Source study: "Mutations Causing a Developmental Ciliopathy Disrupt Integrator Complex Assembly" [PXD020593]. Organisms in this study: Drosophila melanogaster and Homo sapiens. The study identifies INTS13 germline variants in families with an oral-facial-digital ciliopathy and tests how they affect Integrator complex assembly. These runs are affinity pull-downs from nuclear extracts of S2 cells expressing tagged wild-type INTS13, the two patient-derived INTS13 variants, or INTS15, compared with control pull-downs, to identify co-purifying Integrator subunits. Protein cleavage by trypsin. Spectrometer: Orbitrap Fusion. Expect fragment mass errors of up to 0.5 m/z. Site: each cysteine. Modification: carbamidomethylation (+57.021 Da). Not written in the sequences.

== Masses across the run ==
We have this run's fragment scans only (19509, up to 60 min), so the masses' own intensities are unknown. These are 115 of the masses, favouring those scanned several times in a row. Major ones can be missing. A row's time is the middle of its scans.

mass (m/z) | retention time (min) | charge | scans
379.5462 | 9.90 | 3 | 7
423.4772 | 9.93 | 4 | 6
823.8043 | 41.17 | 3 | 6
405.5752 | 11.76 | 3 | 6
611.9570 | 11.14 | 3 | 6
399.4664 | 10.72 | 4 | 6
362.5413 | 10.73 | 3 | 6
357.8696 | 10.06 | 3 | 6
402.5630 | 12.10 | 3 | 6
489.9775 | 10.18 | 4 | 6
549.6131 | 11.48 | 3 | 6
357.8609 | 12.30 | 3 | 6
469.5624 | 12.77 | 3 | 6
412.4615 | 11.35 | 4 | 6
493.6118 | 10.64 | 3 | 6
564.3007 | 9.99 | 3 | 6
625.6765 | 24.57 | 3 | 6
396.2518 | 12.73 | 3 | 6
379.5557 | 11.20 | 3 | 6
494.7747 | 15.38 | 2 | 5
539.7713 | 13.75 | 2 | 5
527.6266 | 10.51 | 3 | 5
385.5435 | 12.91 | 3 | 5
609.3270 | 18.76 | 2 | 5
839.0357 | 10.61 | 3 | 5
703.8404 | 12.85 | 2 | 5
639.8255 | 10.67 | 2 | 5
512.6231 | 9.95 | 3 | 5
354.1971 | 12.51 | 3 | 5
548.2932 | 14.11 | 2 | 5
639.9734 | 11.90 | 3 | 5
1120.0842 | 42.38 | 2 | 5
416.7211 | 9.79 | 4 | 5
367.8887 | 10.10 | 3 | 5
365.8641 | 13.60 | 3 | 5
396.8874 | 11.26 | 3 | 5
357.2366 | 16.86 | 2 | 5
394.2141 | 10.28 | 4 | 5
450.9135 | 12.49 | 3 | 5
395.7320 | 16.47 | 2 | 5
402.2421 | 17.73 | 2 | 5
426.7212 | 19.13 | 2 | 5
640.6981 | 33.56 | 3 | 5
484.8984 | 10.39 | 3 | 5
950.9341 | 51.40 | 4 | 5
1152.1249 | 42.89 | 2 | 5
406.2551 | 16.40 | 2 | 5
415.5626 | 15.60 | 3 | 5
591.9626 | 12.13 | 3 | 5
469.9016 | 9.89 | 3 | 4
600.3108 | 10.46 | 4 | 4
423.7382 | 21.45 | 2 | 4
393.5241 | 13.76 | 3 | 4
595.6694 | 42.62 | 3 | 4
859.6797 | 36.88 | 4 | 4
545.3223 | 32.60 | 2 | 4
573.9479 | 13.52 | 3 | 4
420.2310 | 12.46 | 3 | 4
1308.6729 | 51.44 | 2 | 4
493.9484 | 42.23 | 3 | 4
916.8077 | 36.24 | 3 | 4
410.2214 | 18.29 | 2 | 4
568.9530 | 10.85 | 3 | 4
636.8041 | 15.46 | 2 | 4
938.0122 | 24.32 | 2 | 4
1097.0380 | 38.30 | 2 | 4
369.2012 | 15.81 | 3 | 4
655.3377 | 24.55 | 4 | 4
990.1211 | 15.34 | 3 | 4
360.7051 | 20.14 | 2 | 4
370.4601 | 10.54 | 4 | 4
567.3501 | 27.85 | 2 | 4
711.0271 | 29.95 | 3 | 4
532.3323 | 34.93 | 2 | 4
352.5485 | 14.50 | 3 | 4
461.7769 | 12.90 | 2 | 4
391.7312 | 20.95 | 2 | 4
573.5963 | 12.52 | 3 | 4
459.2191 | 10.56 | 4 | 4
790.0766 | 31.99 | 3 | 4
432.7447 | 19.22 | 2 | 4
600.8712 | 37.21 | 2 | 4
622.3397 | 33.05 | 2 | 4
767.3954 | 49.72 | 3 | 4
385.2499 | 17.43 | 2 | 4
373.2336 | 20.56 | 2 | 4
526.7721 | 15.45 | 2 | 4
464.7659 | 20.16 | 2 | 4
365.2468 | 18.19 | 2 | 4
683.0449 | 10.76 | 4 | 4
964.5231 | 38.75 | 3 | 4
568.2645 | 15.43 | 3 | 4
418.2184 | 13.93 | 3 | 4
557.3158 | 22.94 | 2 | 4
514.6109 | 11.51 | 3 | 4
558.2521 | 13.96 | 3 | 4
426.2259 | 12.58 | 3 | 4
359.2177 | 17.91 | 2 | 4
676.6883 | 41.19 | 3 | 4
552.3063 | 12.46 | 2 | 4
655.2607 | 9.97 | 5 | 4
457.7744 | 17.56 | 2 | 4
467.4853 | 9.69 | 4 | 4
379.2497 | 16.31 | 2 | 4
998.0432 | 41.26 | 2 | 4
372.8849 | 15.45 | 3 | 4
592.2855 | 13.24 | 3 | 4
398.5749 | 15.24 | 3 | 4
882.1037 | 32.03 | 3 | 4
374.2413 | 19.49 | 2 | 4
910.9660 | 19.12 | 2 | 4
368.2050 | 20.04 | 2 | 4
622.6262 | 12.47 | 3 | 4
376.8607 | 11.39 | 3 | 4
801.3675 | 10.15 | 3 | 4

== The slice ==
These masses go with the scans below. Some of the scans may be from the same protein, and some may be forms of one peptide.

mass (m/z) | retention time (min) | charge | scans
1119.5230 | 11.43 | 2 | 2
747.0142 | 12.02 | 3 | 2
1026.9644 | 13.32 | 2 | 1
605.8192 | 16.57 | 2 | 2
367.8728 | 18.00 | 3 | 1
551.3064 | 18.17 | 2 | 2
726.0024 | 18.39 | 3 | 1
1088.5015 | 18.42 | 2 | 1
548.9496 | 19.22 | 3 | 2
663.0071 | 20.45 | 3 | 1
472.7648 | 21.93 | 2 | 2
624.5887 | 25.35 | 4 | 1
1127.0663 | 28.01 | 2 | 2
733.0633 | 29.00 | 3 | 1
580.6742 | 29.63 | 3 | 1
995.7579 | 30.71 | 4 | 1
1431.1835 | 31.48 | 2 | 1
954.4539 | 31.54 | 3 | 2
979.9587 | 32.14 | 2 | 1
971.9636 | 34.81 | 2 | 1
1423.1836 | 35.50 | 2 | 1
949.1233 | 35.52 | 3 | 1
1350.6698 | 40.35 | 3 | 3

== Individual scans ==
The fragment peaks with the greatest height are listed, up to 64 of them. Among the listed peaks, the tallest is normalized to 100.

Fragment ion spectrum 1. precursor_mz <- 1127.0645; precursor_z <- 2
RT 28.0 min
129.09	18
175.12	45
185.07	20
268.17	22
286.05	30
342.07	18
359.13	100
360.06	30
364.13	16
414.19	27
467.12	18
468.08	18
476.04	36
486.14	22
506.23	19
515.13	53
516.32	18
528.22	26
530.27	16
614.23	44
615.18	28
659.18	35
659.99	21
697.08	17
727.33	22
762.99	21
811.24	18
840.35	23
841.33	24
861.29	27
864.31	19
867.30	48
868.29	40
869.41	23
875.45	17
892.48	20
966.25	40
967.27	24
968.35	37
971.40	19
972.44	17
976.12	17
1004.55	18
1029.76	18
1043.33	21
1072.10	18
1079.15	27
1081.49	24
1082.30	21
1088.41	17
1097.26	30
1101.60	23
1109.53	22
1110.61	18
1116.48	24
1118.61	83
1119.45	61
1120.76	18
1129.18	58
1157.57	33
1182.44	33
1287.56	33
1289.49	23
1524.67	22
First choice: PSTQNMAHVMNAMLIVGVPSR (confident, 99%)
Fragment matches: 175.12 y1 +R, 359.13 y3 +PS, 515.13 y5 +GV, 614.23 y6 +V, 727.33 y7 +I, 840.35 y8 +L, 971.40 y9 +M, 1287.56 y12 +MNA, 185.07 b2 +PS, 286.05 b3 +T, 414.19 b4 +Q, 528.22 b5 +N, 659.18 b6 +M, 867.30 b8 +AH, 966.25 b9 +V, 1097.26 b10 +M, 342.07 y3-NH3, 268.17 b3-H2O, 360.06 y3 isotope, 516.32 y5 isotope, 967.27 b9 isotope

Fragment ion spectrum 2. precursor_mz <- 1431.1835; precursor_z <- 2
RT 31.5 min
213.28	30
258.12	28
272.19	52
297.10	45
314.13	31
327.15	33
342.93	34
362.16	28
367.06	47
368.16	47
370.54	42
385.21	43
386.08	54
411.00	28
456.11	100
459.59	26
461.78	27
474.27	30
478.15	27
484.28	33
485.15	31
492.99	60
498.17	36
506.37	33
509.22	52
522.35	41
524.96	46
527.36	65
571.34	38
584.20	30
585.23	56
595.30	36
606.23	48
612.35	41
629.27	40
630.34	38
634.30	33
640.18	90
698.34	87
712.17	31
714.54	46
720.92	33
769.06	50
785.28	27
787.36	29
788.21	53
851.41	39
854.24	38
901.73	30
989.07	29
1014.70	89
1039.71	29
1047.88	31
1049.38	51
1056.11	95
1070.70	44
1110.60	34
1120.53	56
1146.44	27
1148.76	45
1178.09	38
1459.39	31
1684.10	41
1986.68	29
First choice: AAIEALAEPTDEQLAAM(ox)ADFGTDELPR (fairly confident, 90%)
Fragment matches: 272.19 y2 +PR, 629.27 y5 +DEL, 787.36 y7 +GT, 1049.38 y9 +DF, 1120.53 y10 +A, 456.11 b5, 640.18 b7 +LA, 367.06 b4-H2O or y3-H2O, 385.21 y3 or b4

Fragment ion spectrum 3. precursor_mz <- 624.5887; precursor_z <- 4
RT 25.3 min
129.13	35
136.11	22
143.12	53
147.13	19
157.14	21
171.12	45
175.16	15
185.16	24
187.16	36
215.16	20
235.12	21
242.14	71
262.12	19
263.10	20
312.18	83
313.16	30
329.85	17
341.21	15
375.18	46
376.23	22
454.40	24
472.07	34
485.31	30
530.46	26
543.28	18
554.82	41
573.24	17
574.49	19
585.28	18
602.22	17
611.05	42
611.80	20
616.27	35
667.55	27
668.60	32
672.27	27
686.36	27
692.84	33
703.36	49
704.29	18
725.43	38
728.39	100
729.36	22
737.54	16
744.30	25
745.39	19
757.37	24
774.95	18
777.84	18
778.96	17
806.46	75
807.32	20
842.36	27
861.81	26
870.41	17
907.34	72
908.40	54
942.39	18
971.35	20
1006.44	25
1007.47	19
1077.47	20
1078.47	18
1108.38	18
First choice: LTHLILNHYDLASTTVTNIPMK (fairly confident, 90%)
Fragment matches: 147.13 y1 +K, 375.18 y3 +PM, 602.22 y5 +NI, 703.36 y6 +T, 215.16 b2 +LT, 942.39 b8, 472.07 b8++, 611.05 b10++ +YD, 667.55 b11++ +L, 129.13 y1-H2O, 585.28 y5-NH3, 686.36 y6-NH3, 737.54 b13-H2O++, 187.16 a2, 136.11 imm Y, 704.29 y6 isotope

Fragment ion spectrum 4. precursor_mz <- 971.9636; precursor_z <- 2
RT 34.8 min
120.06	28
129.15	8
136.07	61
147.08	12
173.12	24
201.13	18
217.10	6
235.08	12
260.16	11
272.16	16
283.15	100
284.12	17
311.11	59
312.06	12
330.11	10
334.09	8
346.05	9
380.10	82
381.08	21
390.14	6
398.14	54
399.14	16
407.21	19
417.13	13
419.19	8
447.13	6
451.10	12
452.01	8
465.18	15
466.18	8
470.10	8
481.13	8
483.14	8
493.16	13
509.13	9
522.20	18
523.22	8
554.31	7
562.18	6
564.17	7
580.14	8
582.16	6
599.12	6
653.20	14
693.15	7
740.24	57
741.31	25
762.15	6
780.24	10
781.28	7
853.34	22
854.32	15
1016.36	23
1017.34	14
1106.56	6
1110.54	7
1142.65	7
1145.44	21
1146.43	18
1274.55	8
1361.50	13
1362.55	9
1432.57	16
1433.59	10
First choice: YFSIASEEYISMDFLK (confident, 99%)
Fragment matches: 147.08 y1 +K, 260.16 y2 +L, 407.21 y3 +F, 522.20 y4 +D, 653.20 y5 +M, 740.24 y6 +S, 853.34 y7 +I, 1016.36 y8 +Y, 509.13 y8++, 1145.44 y9 +E, 1274.55 y10 +E, 1361.50 y11 +S, 1432.57 y12 +A, 311.11 b2 +YF, 398.14 b3 +S, 582.16 b5 +IA, 129.15 y1-H2O, 390.14 y3-NH3, 380.10 b3-H2O, 493.16 b4-H2O, 564.17 b5-H2O, 780.24 b7-H2O, 283.15 a2, 483.14 a4, 554.31 a5, 120.06 imm F, 381.08 b3-H2O isotope, 399.14 b3 isotope, 523.22 y4 isotope, 741.31 y6 isotope, 854.32 y7 isotope, 1017.34 y8 isotope, 1146.43 y9 isotope, 1362.55 y11 isotope, 1433.59 y12 isotope

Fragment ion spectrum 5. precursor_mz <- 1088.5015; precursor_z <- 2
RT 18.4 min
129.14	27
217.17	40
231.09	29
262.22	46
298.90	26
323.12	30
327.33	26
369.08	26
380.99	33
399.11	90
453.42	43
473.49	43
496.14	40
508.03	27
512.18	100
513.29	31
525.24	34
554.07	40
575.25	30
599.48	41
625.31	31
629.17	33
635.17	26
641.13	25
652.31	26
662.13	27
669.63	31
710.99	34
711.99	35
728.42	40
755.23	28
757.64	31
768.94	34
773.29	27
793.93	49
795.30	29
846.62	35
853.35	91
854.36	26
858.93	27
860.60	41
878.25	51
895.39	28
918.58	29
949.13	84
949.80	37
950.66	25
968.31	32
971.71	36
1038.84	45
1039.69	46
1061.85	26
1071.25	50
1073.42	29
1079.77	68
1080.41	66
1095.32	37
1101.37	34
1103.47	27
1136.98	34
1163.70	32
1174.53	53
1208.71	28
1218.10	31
First choice: EEQNANSSANYDVEILHSR (confident, 99%)
Fragment matches: 262.22 y2 +SR, 399.11 y3 +H, 512.18 y4 +L, 625.31 y5 +I, 853.35 y7 +VE, 968.31 y8 +D, 895.39 y16++, 773.29 b7, 369.08 b3-H2O, 554.07 b5-H2O, 755.23 b7-H2O, 231.09 a2, 1079.77 parent-H2O++, 513.29 y4 isotope, 854.36 y7 isotope

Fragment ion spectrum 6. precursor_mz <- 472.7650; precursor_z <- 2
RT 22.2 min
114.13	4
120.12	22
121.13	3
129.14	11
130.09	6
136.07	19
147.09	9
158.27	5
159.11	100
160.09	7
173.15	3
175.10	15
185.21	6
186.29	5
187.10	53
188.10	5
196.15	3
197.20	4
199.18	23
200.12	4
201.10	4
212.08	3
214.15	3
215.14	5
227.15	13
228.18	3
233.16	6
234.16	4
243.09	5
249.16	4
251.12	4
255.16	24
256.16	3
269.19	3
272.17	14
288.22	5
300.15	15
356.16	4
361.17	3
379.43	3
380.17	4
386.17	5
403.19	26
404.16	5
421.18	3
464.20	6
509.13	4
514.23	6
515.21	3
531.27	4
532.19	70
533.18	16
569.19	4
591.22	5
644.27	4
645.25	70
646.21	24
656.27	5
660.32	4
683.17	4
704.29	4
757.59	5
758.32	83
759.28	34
First choice: SVLLEMPR (confident, 99%)
Fragment matches: 175.10 y1 +R, 403.19 y3 +MP, 532.19 y4 +E, 645.25 y5 +L, 758.32 y6 +L, 187.10 b2 +SV, 300.15 b3 +L, 255.16 y2-NH3, 386.17 y3-NH3, 159.11 a2, 272.17 y2 or a3, 404.16 y3 isotope, 533.18 y4 isotope, 646.21 y5 isotope, 759.28 y6 isotope

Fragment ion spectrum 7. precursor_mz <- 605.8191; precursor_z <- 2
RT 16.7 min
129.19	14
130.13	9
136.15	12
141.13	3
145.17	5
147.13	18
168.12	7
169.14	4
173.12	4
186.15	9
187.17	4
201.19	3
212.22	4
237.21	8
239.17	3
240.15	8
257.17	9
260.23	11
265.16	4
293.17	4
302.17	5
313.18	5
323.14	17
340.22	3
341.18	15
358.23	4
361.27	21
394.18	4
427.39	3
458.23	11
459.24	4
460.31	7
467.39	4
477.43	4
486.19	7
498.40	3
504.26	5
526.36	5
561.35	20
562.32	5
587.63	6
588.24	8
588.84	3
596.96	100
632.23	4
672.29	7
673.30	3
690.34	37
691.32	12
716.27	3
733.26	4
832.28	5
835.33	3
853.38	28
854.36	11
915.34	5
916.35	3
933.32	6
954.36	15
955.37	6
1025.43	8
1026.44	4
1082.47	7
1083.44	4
First choice: QGATYETVTLK (confident, 99%)
Fragment matches: 147.13 y1 +K, 260.23 y2 +L, 361.27 y3 +T, 460.31 y4 +V, 561.35 y5 +T, 690.34 y6 +E, 853.38 y7 +Y, 427.39 y7++, 954.36 y8 +T, 1082.47 y10 +GA, 186.15 b2 +QG, 257.17 b3 +A, 358.23 b4 +T, 129.19 y1-H2O, 672.29 y6-H2O, 168.12 b2-H2O, 239.17 b3-H2O, 240.15 b3-NH3, 340.22 b4-H2O, 341.18 b4-NH3, 632.23 b6-H2O, 733.26 b7-H2O, 832.28 b8-H2O, 596.96 parent-H2O++, 136.15 imm Y, 562.32 y5 isotope, 691.32 y6 isotope, 854.36 y7 isotope, 955.37 y8 isotope, 1083.44 y10 isotope

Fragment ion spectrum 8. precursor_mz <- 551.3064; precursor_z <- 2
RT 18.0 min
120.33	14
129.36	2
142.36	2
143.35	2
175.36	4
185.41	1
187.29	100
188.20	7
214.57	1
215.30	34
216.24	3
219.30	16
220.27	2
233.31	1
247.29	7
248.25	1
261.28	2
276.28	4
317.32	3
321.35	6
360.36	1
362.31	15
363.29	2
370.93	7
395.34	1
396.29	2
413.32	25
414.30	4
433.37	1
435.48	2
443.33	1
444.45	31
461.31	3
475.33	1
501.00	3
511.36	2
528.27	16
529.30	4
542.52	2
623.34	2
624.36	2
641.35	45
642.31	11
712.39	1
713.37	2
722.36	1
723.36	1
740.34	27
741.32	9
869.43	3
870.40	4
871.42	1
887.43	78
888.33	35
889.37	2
First choice: TIFVLDHTR (confident, 99%)
Fragment matches: 175.36 y1 +R, 276.28 y2 +T, 413.32 y3 +H, 528.27 y4 +D, 641.35 y5 +L, 321.35 y5++, 740.34 y6 +V, 370.93 y6++, 887.43 y7 +F, 444.45 y7++, 501.00 y8++ +I, 215.30 b2 +TI, 362.31 b3 +F, 461.31 b4 +V, 624.36 y5-NH3, 869.43 y7-H2O, 870.40 y7-NH3, 187.29 a2, 542.52 parent-H2O++, 120.33 imm F, 363.29 b3 isotope, 414.30 y3 isotope, 529.30 y4 isotope, 642.31 y5 isotope, 741.32 y6 isotope, 871.42 y7-NH3 isotope, 888.33 y7 isotope

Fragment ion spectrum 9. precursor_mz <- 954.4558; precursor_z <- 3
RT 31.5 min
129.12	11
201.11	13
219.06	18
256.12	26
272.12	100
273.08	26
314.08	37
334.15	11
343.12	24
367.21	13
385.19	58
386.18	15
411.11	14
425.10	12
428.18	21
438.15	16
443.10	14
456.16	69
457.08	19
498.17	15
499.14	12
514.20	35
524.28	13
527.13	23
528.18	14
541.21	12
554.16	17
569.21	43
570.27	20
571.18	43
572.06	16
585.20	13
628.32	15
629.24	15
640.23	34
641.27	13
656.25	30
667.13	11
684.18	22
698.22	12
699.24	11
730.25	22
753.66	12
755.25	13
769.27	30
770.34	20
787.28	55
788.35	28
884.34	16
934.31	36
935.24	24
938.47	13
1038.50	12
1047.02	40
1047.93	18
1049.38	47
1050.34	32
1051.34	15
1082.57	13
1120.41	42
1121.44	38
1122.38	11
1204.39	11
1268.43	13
The same neutral mass as scan 2, in a different charge state and at about the same time. Shared peaks include scan 2's b5, b7, y2, y5, y7, y9 and y10.
First choice: AAIEALAEPTDEQLAAM(ox)ADFGTDELPR (confident, 99%)
Fragment matches: 272.12 y2 +PR, 385.19 y3 +L, 514.20 y4 +E, 629.24 y5 +D, 730.25 y6 +T, 787.28 y7 +G, 934.31 y8 +F, 1049.38 y9 +D, 1120.41 y10 +A, 1047.02 y19++, 256.12 b3 +AAI, 456.16 b5 +EA, 569.21 b6 +L, 640.23 b7 +A, 769.27 b8 +E, 1082.57 b11 +PTD, 438.15 b5-H2O, 428.18 a5, 541.21 a6, 386.18 y3 isotope, 457.08 b5 isotope, 570.27 b6 isotope, 641.27 b7 isotope, 788.35 y7 isotope, 935.24 y8 isotope, 1050.34 y9 isotope

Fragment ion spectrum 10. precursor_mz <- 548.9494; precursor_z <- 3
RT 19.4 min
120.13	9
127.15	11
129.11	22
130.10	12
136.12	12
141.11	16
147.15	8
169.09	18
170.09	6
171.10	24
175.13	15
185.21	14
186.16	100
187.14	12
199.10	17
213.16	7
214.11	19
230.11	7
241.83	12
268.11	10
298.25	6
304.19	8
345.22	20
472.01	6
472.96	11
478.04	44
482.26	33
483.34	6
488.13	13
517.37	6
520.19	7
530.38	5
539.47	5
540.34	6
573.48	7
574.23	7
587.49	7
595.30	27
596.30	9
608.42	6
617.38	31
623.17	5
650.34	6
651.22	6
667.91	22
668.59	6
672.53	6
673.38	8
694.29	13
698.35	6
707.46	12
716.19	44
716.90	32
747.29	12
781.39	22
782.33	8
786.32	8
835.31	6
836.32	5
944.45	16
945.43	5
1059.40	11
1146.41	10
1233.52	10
First choice: NVPTSSDYSVIHGLR (confident, 99%)
Fragment matches: 175.13 y1 +R, 345.22 y3 +GL, 482.26 y4 +H, 241.83 y4++, 595.30 y5 +I, 298.25 y5++, 694.29 y6 +V, 781.39 y7 +S, 944.45 y8 +Y, 472.96 y8++, 1059.40 y9 +D, 530.38 y9++, 1233.52 y11 +SS, 617.38 y11++, 667.91 y12++ +T, 716.19 y13++ +P, 478.04 y13+++, 214.11 b2 +NV, 608.42 y11-H2O++, 707.46 y13-H2O++, 186.16 a2, 1146.41 y10 or b11-NH3, 136.12 imm Y, 483.34 y4 isotope, 596.30 y5 isotope, 782.33 y7 isotope, 945.43 y8 isotope

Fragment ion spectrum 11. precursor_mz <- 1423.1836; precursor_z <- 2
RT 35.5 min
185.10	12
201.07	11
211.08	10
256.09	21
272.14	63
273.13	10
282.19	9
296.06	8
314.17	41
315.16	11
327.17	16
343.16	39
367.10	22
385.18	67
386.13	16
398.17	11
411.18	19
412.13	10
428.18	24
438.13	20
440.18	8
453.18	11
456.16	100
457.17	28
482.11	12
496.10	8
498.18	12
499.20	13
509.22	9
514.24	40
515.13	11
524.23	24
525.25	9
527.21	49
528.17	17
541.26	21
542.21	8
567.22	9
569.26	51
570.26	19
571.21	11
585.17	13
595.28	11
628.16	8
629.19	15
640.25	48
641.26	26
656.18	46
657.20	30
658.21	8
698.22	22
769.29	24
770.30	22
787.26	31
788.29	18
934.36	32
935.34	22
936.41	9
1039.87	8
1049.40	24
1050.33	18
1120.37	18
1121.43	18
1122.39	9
Relative to scan 9, the neutral mass is about 15.99 Da lighter. Shared peaks include scan 9's b8, y2, y4, y5, y7, y8, y9 and y10.
First choice: AAIEALAEPTDEQLAAMADFGTDELPR (confident, 99%)
Fragment matches: 272.14 y2 +PR, 514.24 y4 +EL, 629.19 y5 +D, 787.26 y7 +GT, 934.36 y8 +F, 1049.40 y9 +D, 1120.37 y10 +A, 256.09 b3 +AAI, 456.16 b5 +EA, 569.26 b6 +L, 640.25 b7 +A, 769.29 b8 +E, 367.10 b4-H2O, 438.13 b5-H2O, 428.18 a5, 541.26 a6, 385.18 y3 or b4, 457.17 b5 isotope, 515.13 y4 isotope, 570.26 b6 isotope, 641.26 b7 isotope, 788.29 y7 isotope, 935.34 y8 isotope, 1050.33 y9 isotope

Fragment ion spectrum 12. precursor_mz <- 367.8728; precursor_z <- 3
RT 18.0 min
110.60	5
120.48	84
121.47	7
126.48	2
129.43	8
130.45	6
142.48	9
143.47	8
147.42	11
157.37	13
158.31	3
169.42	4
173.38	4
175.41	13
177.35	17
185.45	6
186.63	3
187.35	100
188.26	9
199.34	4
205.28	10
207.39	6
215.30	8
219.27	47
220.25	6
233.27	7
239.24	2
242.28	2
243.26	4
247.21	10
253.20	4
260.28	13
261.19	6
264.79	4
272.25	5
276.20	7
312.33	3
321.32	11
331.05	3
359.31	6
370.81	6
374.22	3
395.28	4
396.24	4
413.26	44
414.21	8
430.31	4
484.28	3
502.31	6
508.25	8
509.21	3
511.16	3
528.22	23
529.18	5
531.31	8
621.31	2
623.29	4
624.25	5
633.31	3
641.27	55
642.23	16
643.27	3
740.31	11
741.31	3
Same neutral mass as scan 8, in a different charge state and at about the same time. The peaks in common include scan 8's b2, y2, y3, y4, y5, y5++, y6 and y6++.
First choice: TIFVLDHTR (confident, 99%)
Fragment matches: 276.20 y2 +TR, 413.26 y3 +H, 528.22 y4 +D, 264.79 y4++, 641.27 y5 +L, 321.32 y5++, 740.31 y6 +V, 370.81 y6++, 215.30 b2 +TI, 395.28 y3-H2O, 187.35 a2, 120.48 imm F, 414.21 y3 isotope, 529.18 y4 isotope, 642.23 y5 isotope, 741.31 y6 isotope

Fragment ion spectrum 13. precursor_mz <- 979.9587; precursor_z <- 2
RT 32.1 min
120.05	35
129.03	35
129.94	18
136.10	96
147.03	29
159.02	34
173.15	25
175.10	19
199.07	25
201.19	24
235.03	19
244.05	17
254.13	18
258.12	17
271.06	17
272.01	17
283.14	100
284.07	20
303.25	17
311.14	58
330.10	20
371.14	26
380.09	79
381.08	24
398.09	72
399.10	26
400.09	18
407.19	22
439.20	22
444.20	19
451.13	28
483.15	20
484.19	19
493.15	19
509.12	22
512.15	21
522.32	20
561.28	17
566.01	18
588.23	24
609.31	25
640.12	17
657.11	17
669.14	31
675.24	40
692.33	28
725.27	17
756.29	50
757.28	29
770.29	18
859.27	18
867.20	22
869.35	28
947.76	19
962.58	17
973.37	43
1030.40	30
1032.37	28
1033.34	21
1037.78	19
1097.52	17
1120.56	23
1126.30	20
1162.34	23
Compared with scan 4, the neutral mass is about 15.99 Da heavier. Recurring here: scan 4's b2, b3, y1, y3 and y4. Shifted by that mass: scan 4's y6 to 756.29, y7 to 869.35, y8 to 1032.37.
First choice: YFSIASEEYISM(ox)DFLK (confident, 99%)
Fragment matches: 147.03 y1 +K, 407.19 y3 +FL, 522.32 y4 +D, 756.29 y6 +SM(ox), 869.35 y7 +I, 1032.37 y8 +Y, 311.14 b2 +YF, 398.09 b3 +S, 129.03 y1-H2O, 380.09 b3-H2O, 493.15 b4-H2O, 283.14 a2, 483.15 a4, 770.29 a7, 669.14 y5 or b6, 120.05 imm F, 381.08 b3-H2O isotope, 399.10 b3 isotope, 757.28 y6 isotope, 1033.34 y8 isotope

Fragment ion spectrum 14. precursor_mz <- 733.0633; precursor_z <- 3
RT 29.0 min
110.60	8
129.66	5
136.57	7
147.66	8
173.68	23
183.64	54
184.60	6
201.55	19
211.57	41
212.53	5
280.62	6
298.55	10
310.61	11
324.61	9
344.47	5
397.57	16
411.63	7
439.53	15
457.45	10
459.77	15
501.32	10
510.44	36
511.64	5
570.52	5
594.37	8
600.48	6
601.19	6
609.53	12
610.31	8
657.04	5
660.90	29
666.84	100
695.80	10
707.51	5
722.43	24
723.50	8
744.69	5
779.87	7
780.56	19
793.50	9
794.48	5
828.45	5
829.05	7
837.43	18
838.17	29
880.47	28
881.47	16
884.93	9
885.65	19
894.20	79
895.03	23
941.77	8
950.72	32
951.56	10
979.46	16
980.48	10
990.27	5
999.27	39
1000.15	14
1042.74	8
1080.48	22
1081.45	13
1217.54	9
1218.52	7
First choice: ISPLLDVEIHTVSAPDISYK (confident, 99%)
Fragment matches: 510.44 y4, 722.43 y6 +PD, 793.50 y7 +A, 880.47 y8 +S, 979.46 y9 +V, 1080.48 y10 +T, 1217.54 y11 +H, 609.53 y11++, 779.87 y14++ +VEI, 837.43 y15++ +D, 894.20 y16++ +L, 950.72 y17++ +L, 999.27 y18++ +P, 666.84 y18+++, 1042.74 y19++ +S, 695.80 y19+++, 600.48 y11-H2O++, 657.04 y12-H2O++, 828.45 y15-H2O++, 941.77 y17-H2O++, 990.27 y18-H2O++, 397.57 y7++ or y3, 723.50 y6 isotope, 794.48 y7 isotope, 881.47 y8 isotope, 1081.45 y10 isotope, 1218.52 y11 isotope

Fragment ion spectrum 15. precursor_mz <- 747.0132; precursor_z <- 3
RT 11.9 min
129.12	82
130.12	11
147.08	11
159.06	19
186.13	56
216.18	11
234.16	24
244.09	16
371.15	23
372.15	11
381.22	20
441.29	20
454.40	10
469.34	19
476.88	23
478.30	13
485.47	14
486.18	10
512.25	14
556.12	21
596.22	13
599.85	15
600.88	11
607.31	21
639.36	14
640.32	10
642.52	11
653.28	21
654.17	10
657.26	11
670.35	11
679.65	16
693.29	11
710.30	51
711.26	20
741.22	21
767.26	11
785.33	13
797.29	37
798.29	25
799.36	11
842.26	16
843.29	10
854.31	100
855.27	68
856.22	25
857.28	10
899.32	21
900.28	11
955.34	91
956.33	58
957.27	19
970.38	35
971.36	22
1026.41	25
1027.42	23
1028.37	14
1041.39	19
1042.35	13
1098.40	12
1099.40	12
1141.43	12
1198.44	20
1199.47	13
First choice: GKPSADGGATGAAGN(deam)ATGSGGSQFSK (fairly confident, 95%)
Fragment matches: 147.08 y1 +K, 234.16 y2 +S, 381.22 y3 +F, 596.22 y5 +SQ, 653.28 y6 +G, 710.30 y7 +G, 797.29 y8 +S, 854.31 y9 +G, 955.34 y10 +T, 478.30 y10++, 1026.41 y11 +A, 1141.43 y12 +N(deam), 1198.44 y13 +G, 599.85 y13++, 186.13 b2 +GK, 556.12 b6, 371.15 b9++ +GGA, 899.32 b11 +TG, 970.38 b12 +A, 1041.39 b13 +A, 1098.40 b14 +G, 607.31 b15++ +N(deam), 129.12 y1-H2O, 512.25 b13-H2O++, 441.29 b5 or b11-H2O++, 693.29 b17++ or y7-NH3, 842.26 b10 or y20++, 654.17 y6 isotope, 711.26 y7 isotope, 855.27 y9 isotope, 900.28 b11 isotope, 956.33 y10 isotope, 971.36 b12 isotope, 1042.35 b13 isotope, 1199.47 y13 isotope

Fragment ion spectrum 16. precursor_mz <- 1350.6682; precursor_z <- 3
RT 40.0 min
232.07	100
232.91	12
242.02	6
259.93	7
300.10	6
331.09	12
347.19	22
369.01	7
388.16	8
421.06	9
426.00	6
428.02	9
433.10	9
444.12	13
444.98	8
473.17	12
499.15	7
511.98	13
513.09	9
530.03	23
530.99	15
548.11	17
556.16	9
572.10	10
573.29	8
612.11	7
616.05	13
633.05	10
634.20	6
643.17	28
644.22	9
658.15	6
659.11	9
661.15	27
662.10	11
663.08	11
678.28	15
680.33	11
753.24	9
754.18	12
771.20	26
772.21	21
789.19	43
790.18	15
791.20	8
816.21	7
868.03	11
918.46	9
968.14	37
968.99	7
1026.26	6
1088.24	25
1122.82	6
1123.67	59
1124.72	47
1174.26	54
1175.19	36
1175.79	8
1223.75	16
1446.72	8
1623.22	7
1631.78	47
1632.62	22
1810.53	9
First choice: GCGSADLQPCLGQFLVTPVDVTSRPSSCLINFLLN(deam)GR (fairly confident, 90%)
Fragment matches: 232.07 y2 +GR, 347.19 y3 +N(deam), 868.03 y15++, 918.46 y16++ +T, 968.14 y17++ +V, 1123.67 y20++ +PVD, 1174.26 y21++ +T, 1223.75 y22++ +V, 1446.72 y26++, 1631.78 y29++ +PCL, 1088.24 y29+++, 433.10 b5, 548.11 b6 +D, 661.15 b7 +L, 331.09 b7++, 789.19 b8 +Q, 556.16 y5-NH3, 530.03 b6-H2O, 643.17 b7-H2O, 771.20 b8-H2O, 644.22 b7-H2O isotope, 662.10 b7 isotope, 790.18 b8 isotope

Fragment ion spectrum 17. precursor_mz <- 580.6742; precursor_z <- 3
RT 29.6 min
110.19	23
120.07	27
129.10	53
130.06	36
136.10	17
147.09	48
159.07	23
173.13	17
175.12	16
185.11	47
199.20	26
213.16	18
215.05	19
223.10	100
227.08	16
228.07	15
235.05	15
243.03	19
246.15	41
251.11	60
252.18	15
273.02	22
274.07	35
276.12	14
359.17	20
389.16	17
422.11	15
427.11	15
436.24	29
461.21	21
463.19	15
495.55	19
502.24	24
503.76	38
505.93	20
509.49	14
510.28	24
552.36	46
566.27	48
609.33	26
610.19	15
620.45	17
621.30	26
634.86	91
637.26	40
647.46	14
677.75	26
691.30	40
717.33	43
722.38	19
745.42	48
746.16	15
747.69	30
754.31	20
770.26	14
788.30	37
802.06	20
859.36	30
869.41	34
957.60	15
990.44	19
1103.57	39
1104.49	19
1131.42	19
First choice: HISWLPHFLHLLVK (confident, 99%)
Fragment matches: 147.09 y1 +K, 246.15 y2 +V, 359.17 y3 +L, 609.33 y5 +HL, 722.38 y6 +L, 869.41 y7 +F, 503.76 y8++ +H, 1103.57 y9 +P, 552.36 y9++, 745.42 y12++ +SWL, 802.06 y13++ +I, 251.11 b2 +HI, 637.26 b5 +SWL, 436.24 b7++ +PH, 1131.42 b9 +FL, 566.27 b9++, 634.86 b10++ +H, 691.30 b11++ +L, 129.10 y1-H2O, 223.10 a2, 120.07 imm F, 159.07 imm W, 1104.49 y9 isotope

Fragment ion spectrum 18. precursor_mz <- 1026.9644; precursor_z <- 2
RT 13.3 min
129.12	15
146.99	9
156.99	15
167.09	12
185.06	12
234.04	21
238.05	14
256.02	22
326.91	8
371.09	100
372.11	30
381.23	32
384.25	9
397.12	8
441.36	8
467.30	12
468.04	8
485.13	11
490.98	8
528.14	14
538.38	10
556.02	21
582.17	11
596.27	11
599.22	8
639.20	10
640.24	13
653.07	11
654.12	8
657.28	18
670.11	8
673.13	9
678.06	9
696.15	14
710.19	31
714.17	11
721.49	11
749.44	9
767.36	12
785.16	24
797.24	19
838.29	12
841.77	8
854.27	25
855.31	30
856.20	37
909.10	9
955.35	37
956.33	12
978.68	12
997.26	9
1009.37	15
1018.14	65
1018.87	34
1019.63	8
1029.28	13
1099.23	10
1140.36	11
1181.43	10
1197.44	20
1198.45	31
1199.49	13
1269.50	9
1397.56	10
Relative to scan 15, this peptide measures about 186.10 Da lighter. Recurring here: scan 15's y1, y2, y3, y5, y7, y8, y9 and y10.
First choice: PSADGGATGAAGNATGSGGSQFSK (confident, 99%)
Fragment matches: 146.99 y1 +K, 234.04 y2 +S, 381.23 y3 +F, 596.27 y5 +SQ, 710.19 y7 +GG, 797.24 y8 +S, 854.27 y9 +G, 955.35 y10 +T, 1140.36 y12 +NA, 1197.44 y13 +G, 599.22 y13++, 749.44 y17++, 841.77 y20++ +GGA, 185.06 b2 +PS, 256.02 b3 +A, 371.09 b4 +D, 485.13 b6 +GG, 556.02 b7 +A, 657.28 b8 +T, 714.17 b9 +G, 785.16 b10 +A, 856.20 b11 +A, 490.98 y4-H2O, 238.05 b3-H2O, 639.20 b8-H2O, 696.15 b9-H2O, 838.29 b11-H2O, 1181.43 b15-H2O, 156.99 a2, 528.14 a7, 1009.37 b13-H2O or y11-NH3, 1018.14 parent-H2O++, 1018.87 parent-NH3++, 372.11 b4 isotope, 956.33 y10 isotope

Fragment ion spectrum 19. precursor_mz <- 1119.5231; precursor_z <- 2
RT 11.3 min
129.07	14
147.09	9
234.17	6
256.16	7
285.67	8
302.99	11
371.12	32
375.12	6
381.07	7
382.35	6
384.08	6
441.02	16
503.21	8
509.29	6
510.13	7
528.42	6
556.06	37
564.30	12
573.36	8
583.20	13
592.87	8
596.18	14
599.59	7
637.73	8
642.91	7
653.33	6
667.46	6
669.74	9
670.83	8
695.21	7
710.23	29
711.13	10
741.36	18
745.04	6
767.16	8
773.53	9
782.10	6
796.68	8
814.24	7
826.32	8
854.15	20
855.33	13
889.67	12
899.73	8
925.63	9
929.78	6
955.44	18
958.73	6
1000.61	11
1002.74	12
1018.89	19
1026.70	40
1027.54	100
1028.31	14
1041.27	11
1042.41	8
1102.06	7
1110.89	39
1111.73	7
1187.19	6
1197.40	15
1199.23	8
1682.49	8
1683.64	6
Compared with scan 15, the neutral mass is about 0.99 Da lighter. Shared peaks include scan 15's b6, b13, y1, y2, y3, y7, y9 and y10.
First choice: GKPSADGGATGAAGNATGSGGSQFSK (confident, 99%)
Fragment matches: 147.09 y1 +K, 234.17 y2 +S, 381.07 y3 +F, 509.29 y4 +Q, 710.23 y7 +GGS, 854.15 y9 +GS, 955.44 y10 +T, 1197.40 y13 +GNA, 1682.49 y20, 441.02 b5, 556.06 b6 +D, 741.36 b9 +GGA, 1041.27 b13, 1002.74 b24++, 129.07 y1-H2O, 814.24 a10, 596.18 y5 or b7-NH3, 1026.70 y24++ or y11, 711.13 y7 isotope, 855.33 y9 isotope, 1042.41 b13 isotope, 1683.64 y20 isotope

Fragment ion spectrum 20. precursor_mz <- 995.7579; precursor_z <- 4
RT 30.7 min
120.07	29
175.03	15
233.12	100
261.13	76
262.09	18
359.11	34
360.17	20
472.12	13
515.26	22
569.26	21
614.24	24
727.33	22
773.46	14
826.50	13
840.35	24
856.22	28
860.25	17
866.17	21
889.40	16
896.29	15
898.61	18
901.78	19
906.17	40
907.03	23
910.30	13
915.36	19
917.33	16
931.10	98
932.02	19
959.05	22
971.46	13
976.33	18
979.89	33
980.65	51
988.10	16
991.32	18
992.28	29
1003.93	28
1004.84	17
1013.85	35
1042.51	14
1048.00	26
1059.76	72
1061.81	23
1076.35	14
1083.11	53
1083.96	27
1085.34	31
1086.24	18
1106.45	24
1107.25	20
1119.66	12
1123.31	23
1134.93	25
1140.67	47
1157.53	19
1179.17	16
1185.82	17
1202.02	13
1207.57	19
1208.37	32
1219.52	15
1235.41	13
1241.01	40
Against scan 1, this peptide measures about 1726.89 Da heavier. Recurring here: scan 1's y1, y3, y5, y6, y7, y8 and y9.
First choice: FIVSDTAAHIVNTWRPSTQNMAHVM(ox)NAMLIVGVPSR (leaning, 65%); alternatively FIVSDTAAHIVNTWRPSTQNM(ox)AHVMNAMLIVGVPSR (doubtful, 30%)
Fragment matches for the first candidate: 175.03 y1 +R, 359.11 y3 +PS, 515.26 y5 +GV, 614.24 y6 +V, 727.33 y7 +I, 840.35 y8 +L, 971.46 y9 +M, 1042.51 y10 +A, 992.28 y18++, 1134.93 y21++ +PST, 1013.85 y27+++, 1083.11 y29+++ +AH, 261.13 b2 +FI, 1185.82 b21++, 860.25 b23+++ +AH, 1003.93 b27+++, 1085.34 b29+++ +ML, 233.12 a2, 991.32 parent-H2O++++, 120.07 imm F

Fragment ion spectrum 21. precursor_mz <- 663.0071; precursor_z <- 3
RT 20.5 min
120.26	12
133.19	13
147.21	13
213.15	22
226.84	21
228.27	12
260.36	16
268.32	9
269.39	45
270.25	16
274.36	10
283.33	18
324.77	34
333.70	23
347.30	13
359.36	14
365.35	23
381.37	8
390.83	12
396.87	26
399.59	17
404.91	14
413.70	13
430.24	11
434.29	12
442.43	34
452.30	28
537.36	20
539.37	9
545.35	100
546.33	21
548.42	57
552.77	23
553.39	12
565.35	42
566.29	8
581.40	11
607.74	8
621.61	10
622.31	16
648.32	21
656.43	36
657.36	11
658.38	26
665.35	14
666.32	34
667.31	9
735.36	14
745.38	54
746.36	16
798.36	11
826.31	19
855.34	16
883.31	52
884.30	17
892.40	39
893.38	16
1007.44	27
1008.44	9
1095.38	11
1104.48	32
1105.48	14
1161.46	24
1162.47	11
First choice: RAHSITCGPDFSLPTSIK (confident, 99%)
Fragment matches: 147.21 y1 +K, 260.36 y2 +I, 347.30 y3 +S, 545.35 y5 +PT, 658.38 y6 +L, 745.38 y7 +S, 892.40 y8 +F, 1007.44 y9 +D, 1104.48 y10 +P, 552.77 y10++, 1161.46 y11 +G, 581.40 y11++, 228.27 b2 +RA, 365.35 b3 +H, 452.30 b4 +S, 226.84 b4++, 565.35 b5 +I, 283.33 b5++, 666.32 b6 +T, 333.70 b6++, 826.31 b7 +C, 413.70 b7++, 883.31 b8 +G, 442.43 b8++, 1095.38 b10 +PD, 548.42 b10++, 621.61 b11++ +F, 665.35 b12++ +S, 430.24 y4-H2O, 648.32 b6-H2O, 539.37 b10-H2O++, 656.43 b12-H2O++, 798.36 a7, 855.34 b16-H2O++ or a8, 120.26 imm F, 546.33 y5 isotope, 566.29 b5 isotope, 667.31 b6 isotope, 746.36 y7 isotope, 884.30 b8 isotope, 893.38 y8 isotope, 1008.44 y9 isotope, 1105.48 y10 isotope, 1162.47 y11 isotope

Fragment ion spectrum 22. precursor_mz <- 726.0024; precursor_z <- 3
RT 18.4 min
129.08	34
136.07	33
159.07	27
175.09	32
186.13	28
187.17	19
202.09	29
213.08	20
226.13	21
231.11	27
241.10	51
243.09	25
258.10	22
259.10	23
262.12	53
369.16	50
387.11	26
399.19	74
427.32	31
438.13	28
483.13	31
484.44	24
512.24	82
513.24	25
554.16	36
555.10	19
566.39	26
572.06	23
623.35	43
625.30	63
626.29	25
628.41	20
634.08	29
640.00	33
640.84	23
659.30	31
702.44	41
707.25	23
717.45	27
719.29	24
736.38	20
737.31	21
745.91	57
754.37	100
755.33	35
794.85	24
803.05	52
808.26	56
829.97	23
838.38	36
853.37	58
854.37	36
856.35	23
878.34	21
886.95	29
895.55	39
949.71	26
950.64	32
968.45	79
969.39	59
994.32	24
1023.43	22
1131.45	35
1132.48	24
The same neutral mass as scan 5, in a different charge state and at about the same time. Shared peaks include that scan's y2, y3, y4, y5, y7, y8 and y16++.
First choice: EEQNANSSANYDVEILHSR (confident, 99%)
Fragment matches: 175.09 y1 +R, 262.12 y2 +S, 399.19 y3 +H, 512.24 y4 +L, 625.30 y5 +I, 754.37 y6 +E, 853.37 y7 +V, 427.32 y7++, 968.45 y8 +D, 1131.45 y9 +Y, 566.39 y9++, 623.35 y10++ +N, 659.30 y11++ +A, 702.44 y12++ +S, 745.91 y13++ +S, 803.05 y14++ +N, 838.38 y15++ +A, 895.55 y16++ +N, 640.00 y17+++ +Q, 259.10 b2 +EE, 387.11 b3 +Q, 572.06 b5 +NA, 736.38 y6-H2O, 483.13 b4-H2O, 554.16 b5-H2O, 231.11 a2, 136.07 imm Y, 513.24 y4 isotope, 626.29 y5 isotope, 755.33 y6 isotope, 854.37 y7 isotope, 969.39 y8 isotope, 1132.48 y9 isotope

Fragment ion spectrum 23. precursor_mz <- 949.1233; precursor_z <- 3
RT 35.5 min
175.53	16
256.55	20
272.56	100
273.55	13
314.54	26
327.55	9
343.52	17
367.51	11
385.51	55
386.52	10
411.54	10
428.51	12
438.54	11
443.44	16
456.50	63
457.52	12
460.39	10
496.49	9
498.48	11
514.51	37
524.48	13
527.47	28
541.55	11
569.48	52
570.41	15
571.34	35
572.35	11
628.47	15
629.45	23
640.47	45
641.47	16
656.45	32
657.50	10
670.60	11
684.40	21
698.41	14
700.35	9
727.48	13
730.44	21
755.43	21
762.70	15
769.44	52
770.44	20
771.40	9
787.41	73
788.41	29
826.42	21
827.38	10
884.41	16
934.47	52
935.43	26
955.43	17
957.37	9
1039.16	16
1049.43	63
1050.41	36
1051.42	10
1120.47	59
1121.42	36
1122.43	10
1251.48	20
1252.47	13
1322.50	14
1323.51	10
The same neutral mass as scan 11, in a different charge state and at about the same time. The peaks in common include scan 11's b8, y2, y4, y5, y7, y8, y9 and y10.
First choice: AAIEALAEPTDEQLAAMADFGTDELPR (confident, 99%)
Fragment matches: 272.56 y2 +PR, 385.51 y3 +L, 514.51 y4 +E, 629.45 y5 +D, 730.44 y6 +T, 787.41 y7 +G, 934.47 y8 +F, 1049.43 y9 +D, 1120.47 y10 +A, 1251.48 y11 +M, 1039.16 y19++, 456.50 b5, 569.48 b6 +L, 640.47 b7 +A, 769.44 b8 +E, 670.60 b13++, 762.70 b15++ +LA, 496.49 y4-H2O, 386.52 y3 isotope, 457.52 b5 isotope, 570.41 b6 isotope, 641.47 b7 isotope, 770.44 b8 isotope, 788.41 y7 isotope, 935.43 y8 isotope, 1050.41 y9 isotope, 1121.42 y10 isotope, 1252.47 y11 isotope

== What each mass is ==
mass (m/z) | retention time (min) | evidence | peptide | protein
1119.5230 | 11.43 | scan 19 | GKPSADGGATGAAGNATGSGGSQFSK | Asun
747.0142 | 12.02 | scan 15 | GKPSADGGATGAAGN(deam)ATGSGGSQFSK | Asun
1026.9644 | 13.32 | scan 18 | PSADGGATGAAGNATGSGGSQFSK | Asun
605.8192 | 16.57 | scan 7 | QGATYETVTLK | Asun
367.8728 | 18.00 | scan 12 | TIFVLDHTR | Asun
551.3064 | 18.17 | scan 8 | TIFVLDHTR | Asun
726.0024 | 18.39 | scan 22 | EEQNANSSANYDVEILHSR | Asun
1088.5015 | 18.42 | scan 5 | EEQNANSSANYDVEILHSR | Asun
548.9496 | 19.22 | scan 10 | NVPTSSDYSVIHGLR | Asun
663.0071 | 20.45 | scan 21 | RAHSITCGPDFSLPTSIK | Asun
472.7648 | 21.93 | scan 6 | SVLLEMPR | Asun
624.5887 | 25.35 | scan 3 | LTHLILNHYDLASTTVTNIPMK | Asun
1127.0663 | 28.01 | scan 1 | PSTQNMAHVMNAMLIVGVPSR | Asun
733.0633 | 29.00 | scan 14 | ISPLLDVEIHTVSAPDISYK | Asun
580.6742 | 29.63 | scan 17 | HISWLPHFLHLLVK | Asun
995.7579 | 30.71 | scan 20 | FIVSDTAAHIVNTWRPSTQNMAHVM(ox)NAMLIVGVPSR (site uncertain) | Asun
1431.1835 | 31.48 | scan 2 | AAIEALAEPTDEQLAAM(ox)ADFGTDELPR | Asun
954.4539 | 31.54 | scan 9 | AAIEALAEPTDEQLAAM(ox)ADFGTDELPR | Asun
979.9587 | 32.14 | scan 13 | YFSIASEEYISM(ox)DFLK | Asun
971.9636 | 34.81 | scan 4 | YFSIASEEYISMDFLK | Asun
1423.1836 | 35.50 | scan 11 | AAIEALAEPTDEQLAAMADFGTDELPR | Asun
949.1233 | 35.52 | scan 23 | AAIEALAEPTDEQLAAMADFGTDELPR | Asun
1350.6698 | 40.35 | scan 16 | GCGSADLQPCLGQFLVTPVDVTSRPSSCLINFLLN(deam)GR | Asun

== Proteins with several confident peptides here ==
- Scans 1, 2, 3, 4, 5, 6, 7, 8, 9, 10, 11, 12, 13, 14, 15, 16, 17, 18, 19, 20, 21, 22 and 23: 16 peptides of Protein asunder (Asun, Q9VEX5, Drosophila melanogaster). These scans cover residues 8-58, 87-164, 238-327, 333-377 and 474-487 of its 689 residues.